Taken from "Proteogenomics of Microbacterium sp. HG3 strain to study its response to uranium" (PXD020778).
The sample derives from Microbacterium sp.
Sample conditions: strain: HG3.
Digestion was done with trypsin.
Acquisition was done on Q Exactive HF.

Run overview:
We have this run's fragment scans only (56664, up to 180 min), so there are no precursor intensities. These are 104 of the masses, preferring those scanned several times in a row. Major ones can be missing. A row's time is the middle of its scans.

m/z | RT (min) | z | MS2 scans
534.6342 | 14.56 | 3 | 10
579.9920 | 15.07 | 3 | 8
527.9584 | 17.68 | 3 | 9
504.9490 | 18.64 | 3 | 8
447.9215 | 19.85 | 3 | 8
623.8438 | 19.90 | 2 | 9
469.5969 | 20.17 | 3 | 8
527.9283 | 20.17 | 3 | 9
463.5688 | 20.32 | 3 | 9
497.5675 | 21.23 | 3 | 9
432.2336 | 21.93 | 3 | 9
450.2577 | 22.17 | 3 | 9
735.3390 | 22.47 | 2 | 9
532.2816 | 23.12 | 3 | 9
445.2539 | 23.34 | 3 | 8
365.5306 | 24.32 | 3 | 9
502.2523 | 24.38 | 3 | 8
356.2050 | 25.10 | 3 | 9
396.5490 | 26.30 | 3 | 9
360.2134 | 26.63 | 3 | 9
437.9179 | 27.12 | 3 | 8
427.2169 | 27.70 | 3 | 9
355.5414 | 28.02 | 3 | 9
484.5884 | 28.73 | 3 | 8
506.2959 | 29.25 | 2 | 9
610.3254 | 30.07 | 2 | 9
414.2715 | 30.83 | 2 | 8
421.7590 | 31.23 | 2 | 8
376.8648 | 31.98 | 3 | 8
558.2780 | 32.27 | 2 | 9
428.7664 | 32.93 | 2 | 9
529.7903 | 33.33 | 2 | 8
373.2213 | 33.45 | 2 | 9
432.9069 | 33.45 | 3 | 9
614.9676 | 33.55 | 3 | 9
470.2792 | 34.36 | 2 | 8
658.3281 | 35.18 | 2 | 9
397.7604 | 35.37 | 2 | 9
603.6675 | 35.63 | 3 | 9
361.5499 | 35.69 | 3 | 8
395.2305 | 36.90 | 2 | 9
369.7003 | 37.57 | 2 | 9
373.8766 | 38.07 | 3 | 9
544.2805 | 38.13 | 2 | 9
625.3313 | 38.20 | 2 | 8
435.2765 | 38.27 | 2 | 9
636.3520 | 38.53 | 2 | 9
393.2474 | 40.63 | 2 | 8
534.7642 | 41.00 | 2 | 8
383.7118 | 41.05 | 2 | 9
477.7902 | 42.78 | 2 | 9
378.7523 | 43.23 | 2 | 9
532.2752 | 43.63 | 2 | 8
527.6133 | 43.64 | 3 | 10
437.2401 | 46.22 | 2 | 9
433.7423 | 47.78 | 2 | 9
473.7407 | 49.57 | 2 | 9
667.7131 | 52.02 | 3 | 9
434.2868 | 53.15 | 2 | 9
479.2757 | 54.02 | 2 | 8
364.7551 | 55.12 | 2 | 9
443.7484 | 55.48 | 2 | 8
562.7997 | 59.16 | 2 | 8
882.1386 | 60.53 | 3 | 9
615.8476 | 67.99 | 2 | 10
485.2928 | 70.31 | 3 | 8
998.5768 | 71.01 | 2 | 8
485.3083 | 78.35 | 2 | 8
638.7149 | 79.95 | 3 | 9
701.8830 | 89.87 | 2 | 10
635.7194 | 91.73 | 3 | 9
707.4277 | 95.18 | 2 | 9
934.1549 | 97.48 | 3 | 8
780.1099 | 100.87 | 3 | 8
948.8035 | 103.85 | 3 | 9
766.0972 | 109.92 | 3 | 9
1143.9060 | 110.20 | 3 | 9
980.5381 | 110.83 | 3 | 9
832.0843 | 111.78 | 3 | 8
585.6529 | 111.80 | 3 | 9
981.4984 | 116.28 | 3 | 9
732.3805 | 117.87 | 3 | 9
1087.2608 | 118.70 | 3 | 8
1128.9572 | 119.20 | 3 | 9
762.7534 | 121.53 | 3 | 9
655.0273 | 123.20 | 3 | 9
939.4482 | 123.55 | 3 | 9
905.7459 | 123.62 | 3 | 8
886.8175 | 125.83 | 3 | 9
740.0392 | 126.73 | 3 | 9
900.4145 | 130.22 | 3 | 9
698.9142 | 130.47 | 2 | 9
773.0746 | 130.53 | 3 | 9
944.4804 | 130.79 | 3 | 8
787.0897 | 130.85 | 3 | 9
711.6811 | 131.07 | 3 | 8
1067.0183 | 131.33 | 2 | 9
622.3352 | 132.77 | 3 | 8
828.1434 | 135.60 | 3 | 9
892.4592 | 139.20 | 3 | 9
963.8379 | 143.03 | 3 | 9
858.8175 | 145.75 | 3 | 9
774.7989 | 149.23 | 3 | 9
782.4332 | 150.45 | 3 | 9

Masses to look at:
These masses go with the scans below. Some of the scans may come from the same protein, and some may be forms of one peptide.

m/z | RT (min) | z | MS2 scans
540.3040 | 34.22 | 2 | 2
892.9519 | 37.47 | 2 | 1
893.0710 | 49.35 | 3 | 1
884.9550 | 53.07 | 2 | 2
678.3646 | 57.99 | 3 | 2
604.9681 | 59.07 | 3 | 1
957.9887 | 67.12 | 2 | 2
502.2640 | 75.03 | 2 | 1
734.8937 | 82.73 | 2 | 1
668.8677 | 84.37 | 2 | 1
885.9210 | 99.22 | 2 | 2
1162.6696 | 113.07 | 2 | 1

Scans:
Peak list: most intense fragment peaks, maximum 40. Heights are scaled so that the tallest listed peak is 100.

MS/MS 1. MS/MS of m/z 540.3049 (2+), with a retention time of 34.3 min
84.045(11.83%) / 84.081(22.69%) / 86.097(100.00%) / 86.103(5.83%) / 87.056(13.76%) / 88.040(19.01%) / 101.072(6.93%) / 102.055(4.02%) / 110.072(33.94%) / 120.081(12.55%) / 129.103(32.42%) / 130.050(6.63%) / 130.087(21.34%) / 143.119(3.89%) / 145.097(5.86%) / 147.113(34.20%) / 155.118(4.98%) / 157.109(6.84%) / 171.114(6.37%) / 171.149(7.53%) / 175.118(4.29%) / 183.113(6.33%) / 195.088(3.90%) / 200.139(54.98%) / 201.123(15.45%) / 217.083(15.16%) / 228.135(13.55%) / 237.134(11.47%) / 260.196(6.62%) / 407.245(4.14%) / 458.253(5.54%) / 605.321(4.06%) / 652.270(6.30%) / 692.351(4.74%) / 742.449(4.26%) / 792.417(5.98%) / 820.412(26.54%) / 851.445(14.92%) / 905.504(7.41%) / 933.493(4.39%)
Proposed sequence: RPGFFSQIK
Conf.: very strong, 98%
Protein: DUF4191 domain-containing protein (PWF71_07630, A0AAJ5VE38, Microbacterium maritypicum)
Assignments: 84.05 is immonium Q-NH3, 84.08 is immonium K-NH3, 86.10 is immonium L/I, 101.07 is immonium Q, 120.08 is immonium F, 129.10 is y1-H2O, 130.09 is y1-NH3, 147.11 is y1, 237.13 is b2-NH3, 260.20 is y2, 458.25 is b4, 605.32 is b5, 692.35 is b6, 792.42 is a7, 820.41 is b7, 905.50 is a8, 933.49 is b8

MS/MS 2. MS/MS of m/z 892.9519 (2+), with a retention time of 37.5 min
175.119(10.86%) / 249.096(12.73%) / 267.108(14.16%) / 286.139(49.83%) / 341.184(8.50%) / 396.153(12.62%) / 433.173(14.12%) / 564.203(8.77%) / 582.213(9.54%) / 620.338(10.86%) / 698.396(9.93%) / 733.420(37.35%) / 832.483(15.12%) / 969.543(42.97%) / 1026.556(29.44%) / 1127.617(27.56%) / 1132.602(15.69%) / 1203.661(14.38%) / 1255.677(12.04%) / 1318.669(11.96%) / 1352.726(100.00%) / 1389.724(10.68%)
Proposed sequence: IDGM(+15.99)PGATGHVLSTSLGR
Conf.: very strong, 99%
Protein: DUF4191 domain-containing protein (PWF71_07630, A0AAJ5VE38, Microbacterium maritypicum)
Assignments: 175.12 is y1, 286.14 is b3, 433.17 is b4, 620.34 is y6, 733.42 is y7, 832.48 is y8, 969.54 is y9, 1026.56 is y10, 1127.62 is y11, 1255.68 is y13, 1352.73 is y14

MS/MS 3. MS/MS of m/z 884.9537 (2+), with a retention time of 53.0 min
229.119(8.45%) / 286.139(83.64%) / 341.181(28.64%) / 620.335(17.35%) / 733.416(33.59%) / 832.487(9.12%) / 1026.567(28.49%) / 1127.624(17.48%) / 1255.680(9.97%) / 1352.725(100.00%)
Compared with scan 2, the neutral mass is about 16.00 Da lighter. Shared peaks include scan 2's b3, y6, y7, y8, y10, y11, y13 and y14.
Proposed sequence: IDGMPGATGHVLSTSLGR
Conf.: very strong, 99%
Protein: DUF4191 domain-containing protein (PWF71_07630, A0AAJ5VE38, Microbacterium maritypicum)
Assignments: 229.12 is b2, 286.14 is b3, 620.34 is y6, 733.42 is y7, 832.49 is y8, 1026.57 is y10, 1127.62 is y11, 1255.68 is y13, 1352.73 is y14

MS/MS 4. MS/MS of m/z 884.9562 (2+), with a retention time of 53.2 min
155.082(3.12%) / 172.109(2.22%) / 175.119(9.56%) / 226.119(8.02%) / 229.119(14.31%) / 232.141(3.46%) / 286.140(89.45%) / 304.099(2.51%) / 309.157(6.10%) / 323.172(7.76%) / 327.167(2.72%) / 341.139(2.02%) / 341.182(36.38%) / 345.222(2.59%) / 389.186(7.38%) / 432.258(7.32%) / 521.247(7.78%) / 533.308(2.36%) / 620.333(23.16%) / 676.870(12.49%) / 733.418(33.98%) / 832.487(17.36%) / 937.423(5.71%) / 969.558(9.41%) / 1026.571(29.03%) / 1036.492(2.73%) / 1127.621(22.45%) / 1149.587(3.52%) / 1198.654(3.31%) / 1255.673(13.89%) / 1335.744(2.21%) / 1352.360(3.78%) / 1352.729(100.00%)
Same precursor as scan 3 and at about the same time. Shared peaks include that scan's b3, y6, y7, y8, y10, y11, y13 and y14.
Proposed sequence: IDGMPGATGHVLSTSLGR
Conf.: very strong, 99%
Protein: DUF4191 domain-containing protein (PWF71_07630, A0AAJ5VE38, Microbacterium maritypicum)
Assignments: 155.08 is int PG, 175.12 is y1, 226.12 is int PGA, 229.12 is b2, 232.14 is y2, 286.14 is b3, 304.10 is int DGM, 327.17 is int PGAT, 345.22 is y3, 432.26 is y4, 521.25 is int PGATGH, 533.31 is y5, 620.33 is y6, 676.87 is y14^2, 733.42 is y7, 832.49 is y8, 937.42 is b10, 969.56 is y9, 1026.57 is y10, 1036.49 is b11, 1127.62 is y11, 1149.59 is b12, 1198.65 is y12, 1255.67 is y13, 1352.73 is y14

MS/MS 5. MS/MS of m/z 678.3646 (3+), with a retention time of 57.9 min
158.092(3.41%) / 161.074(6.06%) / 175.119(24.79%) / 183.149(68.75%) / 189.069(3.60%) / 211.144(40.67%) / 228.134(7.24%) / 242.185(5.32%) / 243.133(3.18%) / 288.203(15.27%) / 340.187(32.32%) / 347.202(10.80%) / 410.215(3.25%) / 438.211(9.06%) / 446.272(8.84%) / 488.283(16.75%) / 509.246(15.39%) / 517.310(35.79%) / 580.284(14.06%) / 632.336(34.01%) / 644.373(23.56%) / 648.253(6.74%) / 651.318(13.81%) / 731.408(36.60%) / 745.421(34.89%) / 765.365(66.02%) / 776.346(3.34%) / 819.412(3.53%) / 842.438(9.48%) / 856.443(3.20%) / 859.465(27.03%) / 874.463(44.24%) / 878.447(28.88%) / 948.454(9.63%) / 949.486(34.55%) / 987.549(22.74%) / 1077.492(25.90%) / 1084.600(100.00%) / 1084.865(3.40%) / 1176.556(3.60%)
Proposed sequence: ATQHAAANLAPLEIDAVTAR
Conf.: very strong, 99%
Assignments: 158.09 is y1-NH3, 175.12 is y1, 183.15 is int PL-CO, 211.14 is int PL, 228.13 is int NL, 243.13 is int LE, 340.19 is int PLE, 347.20 is y3, 410.22 is a4, 438.21 is b4, 446.27 is y4, 509.25 is b5, 517.31 is y5, 580.28 is b6, 632.34 is y6, 651.32 is b7, 745.42 is y7, 765.37 is b8, 874.46 is y8, 878.45 is b9, 949.49 is b10, 987.55 is y9, 1084.60 is y10
Probable co-eluting peptide: GMLKPEYEEVQSGVAEIR (3+), giving 189.07 is b2, 288.20 is y2, 488.28 is y4, 644.37 is y6, 731.41 is y7, 819.41 is b7, 859.47 is y8, 948.45 is b8, 1077.49 is b9, 1176.56 is b10

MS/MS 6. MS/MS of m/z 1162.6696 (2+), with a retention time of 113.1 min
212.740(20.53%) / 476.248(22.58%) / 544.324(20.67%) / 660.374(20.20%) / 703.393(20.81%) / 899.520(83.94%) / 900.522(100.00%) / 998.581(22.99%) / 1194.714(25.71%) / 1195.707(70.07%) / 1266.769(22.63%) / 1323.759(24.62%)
Proposed sequence: TGVAFLALQTGAPVVPVGLIGTDK
Conf.: strong, 90%
Protein: 1-acyl-sn-glycerol-3-phosphate acyltransferase (NMQ05_10675, A0ACD4B290, Microbacterium maritypicum)
Assignments: 476.25 is b5, 660.37 is b7, 703.39 is y7, 899.52 is y9, 998.58 is y10, 1194.71 is y12

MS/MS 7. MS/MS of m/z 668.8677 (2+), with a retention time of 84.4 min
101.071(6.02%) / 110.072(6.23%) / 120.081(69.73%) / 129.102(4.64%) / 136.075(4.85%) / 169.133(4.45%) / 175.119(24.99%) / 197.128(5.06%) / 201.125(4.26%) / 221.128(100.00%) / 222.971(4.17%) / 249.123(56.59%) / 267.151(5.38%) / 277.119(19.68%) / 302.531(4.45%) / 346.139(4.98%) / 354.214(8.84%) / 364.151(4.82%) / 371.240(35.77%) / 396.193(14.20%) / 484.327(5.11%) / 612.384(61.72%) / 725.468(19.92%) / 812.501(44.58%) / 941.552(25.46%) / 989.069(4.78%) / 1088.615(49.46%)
Proposed sequence: TFFESIGAIPVR
Conf.: very strong, 99%
Protein: 1-acyl-sn-glycerol-3-phosphate acyltransferase (NMQ05_10675, A0ACD4B290, Microbacterium maritypicum)
Assignments: 120.08 is immonium F, 169.13 is int PV-CO, 175.12 is y1, 197.13 is int PV, 201.13 is int SI, 221.13 is a2, 249.12 is b2, 277.12 is int FE, 346.14 is int FES-H2O, 354.21 is y3-NH3, 364.15 is int FES, 371.24 is y3, 396.19 is b3, 484.33 is y4, 612.38 is y6, 725.47 is y7, 812.50 is y8, 941.55 is y9, 1088.62 is y10

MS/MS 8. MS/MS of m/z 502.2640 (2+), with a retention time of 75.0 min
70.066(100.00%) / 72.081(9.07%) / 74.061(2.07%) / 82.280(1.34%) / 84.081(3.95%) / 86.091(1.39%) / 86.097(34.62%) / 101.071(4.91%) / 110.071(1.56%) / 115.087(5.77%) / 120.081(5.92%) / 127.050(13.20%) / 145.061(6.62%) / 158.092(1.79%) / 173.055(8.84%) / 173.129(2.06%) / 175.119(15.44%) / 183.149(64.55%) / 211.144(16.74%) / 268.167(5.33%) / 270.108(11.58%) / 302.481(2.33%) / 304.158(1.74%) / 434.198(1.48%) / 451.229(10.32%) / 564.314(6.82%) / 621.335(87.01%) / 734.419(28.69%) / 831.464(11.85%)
Proposed sequence: GDPLGLFER
Conf.: very strong, 99%
Protein: DUF58 domain-containing protein (F6W70_12115, A0AAD3ZY18, Microbacterium maritypicum)
Assignments: 70.07 is immonium P, 86.10 is immonium L/I, 120.08 is immonium F, 145.06 is a2, 158.09 is y1-NH3, 173.06 is b2, 175.12 is y1, 183.15 is int PL-CO, 211.14 is int PL, 268.17 is int PLG, 270.11 is b3, 304.16 is y2, 434.20 is y3-NH3, 451.23 is y3, 564.31 is y4, 621.34 is y5, 734.42 is y6, 831.46 is y7

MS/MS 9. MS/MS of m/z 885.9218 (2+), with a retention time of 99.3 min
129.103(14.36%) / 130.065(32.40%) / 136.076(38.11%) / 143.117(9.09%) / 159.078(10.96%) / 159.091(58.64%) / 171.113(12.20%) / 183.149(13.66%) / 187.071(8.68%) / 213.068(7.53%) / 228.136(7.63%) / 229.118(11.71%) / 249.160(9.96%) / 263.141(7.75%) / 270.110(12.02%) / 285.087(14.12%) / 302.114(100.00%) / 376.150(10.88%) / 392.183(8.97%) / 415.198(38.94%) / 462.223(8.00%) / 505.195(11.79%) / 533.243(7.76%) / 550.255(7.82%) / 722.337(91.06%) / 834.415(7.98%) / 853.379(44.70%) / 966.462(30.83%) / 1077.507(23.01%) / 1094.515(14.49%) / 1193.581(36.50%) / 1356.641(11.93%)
Proposed sequence: WDLYVQIMPYDEAK
Conf.: very strong, 99%
Assignments: 129.10 is y1-H2O, 136.08 is immonium Y, 159.09 is immonium W, 228.14 is int VQ, 229.12 is int DL, 263.14 is int YV, 302.11 is b2, 376.15 is int PYD, 392.18 is int DLY, 415.20 is b3, 462.22 is y4, 505.20 is int PYDE, 722.34 is y6, 853.38 is y7, 966.46 is y8, 1094.52 is y9, 1193.58 is y10, 1356.64 is y11

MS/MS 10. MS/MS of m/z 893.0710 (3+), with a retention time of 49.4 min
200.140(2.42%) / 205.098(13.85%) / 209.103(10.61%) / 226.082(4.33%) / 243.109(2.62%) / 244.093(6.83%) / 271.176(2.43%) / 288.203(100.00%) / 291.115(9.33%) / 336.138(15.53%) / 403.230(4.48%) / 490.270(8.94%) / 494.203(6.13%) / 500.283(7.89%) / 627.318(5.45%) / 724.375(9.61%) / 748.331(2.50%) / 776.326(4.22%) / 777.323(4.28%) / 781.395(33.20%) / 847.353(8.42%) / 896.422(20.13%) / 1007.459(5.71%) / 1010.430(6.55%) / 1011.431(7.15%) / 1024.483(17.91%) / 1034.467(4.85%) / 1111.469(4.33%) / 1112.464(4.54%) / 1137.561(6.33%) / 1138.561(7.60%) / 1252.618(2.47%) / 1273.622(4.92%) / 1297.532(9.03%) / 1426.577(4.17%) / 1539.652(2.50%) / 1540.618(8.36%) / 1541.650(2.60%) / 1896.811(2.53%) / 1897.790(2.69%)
Proposed sequence: unassigned
A peptide near this m/z would explain some peaks: GFMMTAHAYTADQNLQDGPHSDLR (3+), giving 205.10 is b2, 288.20 is y2, 336.14 is b3, 403.23 is y3, 627.32 is y5, 724.38 is y6, 776.33 is b7, 781.40 is y7, 896.42 is y8, 1024.48 is y9, 1111.47 is b10, 1137.56 is y10, 1297.53 is b12

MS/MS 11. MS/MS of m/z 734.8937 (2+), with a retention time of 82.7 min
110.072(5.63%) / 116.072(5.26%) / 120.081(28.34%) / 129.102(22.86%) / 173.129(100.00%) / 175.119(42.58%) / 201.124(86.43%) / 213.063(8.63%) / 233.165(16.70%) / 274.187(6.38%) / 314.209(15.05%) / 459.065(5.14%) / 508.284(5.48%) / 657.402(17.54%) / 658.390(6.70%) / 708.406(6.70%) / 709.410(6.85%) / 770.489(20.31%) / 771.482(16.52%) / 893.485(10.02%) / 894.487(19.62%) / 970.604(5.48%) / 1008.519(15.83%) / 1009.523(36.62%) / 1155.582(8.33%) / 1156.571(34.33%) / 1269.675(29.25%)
Proposed sequence: TVLFDGQSLGYLR
Conf.: very strong, 99%
Protein: DUF58 domain-containing protein (F6W70_12115, A0AAD3ZY18, Microbacterium maritypicum)
Assignments: 120.08 is immonium F, 173.13 is a2, 175.12 is y1, 201.12 is b2, 314.21 is b3, 508.28 is y4, 708.41 is y6, 893.49 is y8, 1008.52 is y9, 1155.58 is y10

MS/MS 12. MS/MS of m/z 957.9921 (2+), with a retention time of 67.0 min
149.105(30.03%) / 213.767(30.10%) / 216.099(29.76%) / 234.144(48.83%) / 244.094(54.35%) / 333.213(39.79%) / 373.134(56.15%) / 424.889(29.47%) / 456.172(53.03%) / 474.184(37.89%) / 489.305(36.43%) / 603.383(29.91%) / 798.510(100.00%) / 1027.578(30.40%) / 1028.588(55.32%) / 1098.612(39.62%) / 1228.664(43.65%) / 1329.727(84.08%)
Proposed sequence: NEETLTEAGGDPVLGVVSK
Conf.: strong, 90%
Assignments: 216.10 is a2, 234.14 is y2, 244.09 is b2, 333.21 is y3, 373.13 is b3, 456.17 is b4-H2O, 474.18 is b4, 489.31 is y5, 798.51 is y8, 1027.58 is y11, 1098.61 is y12

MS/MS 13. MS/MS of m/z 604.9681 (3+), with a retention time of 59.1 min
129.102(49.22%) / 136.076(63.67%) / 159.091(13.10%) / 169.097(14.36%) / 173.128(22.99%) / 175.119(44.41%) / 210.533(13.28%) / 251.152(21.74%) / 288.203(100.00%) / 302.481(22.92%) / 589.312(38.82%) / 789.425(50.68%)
Proposed sequence: LHDNDQTTVTVWDLR
Conf.: strong, 90%
Assignments: 159.09 is immonium W, 175.12 is y1, 251.15 is b2, 288.20 is y2, 589.31 is y4, 789.43 is y6

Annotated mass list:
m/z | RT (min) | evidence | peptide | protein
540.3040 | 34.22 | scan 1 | RPGFFSQIK | DUF4191 domain-containing protein (A0AAJ5VE38)
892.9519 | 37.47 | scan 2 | IDGM(+15.99)PGATGHVLSTSLGR | DUF4191 domain-containing protein (A0AAJ5VE38)
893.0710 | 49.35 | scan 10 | no label | -
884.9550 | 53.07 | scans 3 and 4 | IDGMPGATGHVLSTSLGR | DUF4191 domain-containing protein (A0AAJ5VE38)
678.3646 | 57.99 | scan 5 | ATQHAAANLAPLEIDAVTAR | -
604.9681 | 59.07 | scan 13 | LHDNDQTTVTVWDLR | -
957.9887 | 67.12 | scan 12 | NEETLTEAGGDPVLGVVSK | -
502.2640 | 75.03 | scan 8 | GDPLGLFER | DUF58 domain-containing protein (A0AAD3ZY18)
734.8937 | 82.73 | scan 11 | TVLFDGQSLGYLR | DUF58 domain-containing protein (A0AAD3ZY18)
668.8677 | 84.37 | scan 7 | TFFESIGAIPVR | 1-acyl-sn-glycerol-3-phosphate acyltransferase (A0ACD4B290)
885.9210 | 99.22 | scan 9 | WDLYVQIMPYDEAK | -
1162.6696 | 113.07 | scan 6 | TGVAFLALQTGAPVVPVGLIGTDK | 1-acyl-sn-glycerol-3-phosphate acyltransferase (A0ACD4B290)

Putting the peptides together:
- Scans 1, 2, 3 and 4: 2 peptides of DUF4191 domain-containing protein (PWF71_07630, A0AAJ5VE38, Microbacterium maritypicum). These scans cover residues 11-19 and 93-110 of its 236 residues.
- Scans 6 and 7: 2 peptides of 1-acyl-sn-glycerol-3-phosphate acyltransferase (NMQ05_10675, A0ACD4B290, Microbacterium maritypicum). These scans cover residues 107-118 and 161-184 of its 265 residues.
- Scans 8 and 11: 2 peptides of DUF58 domain-containing protein (F6W70_12115, A0AAD3ZY18, Microbacterium maritypicum). These scans cover residues 173-181 and 197-209 of its 420 residues.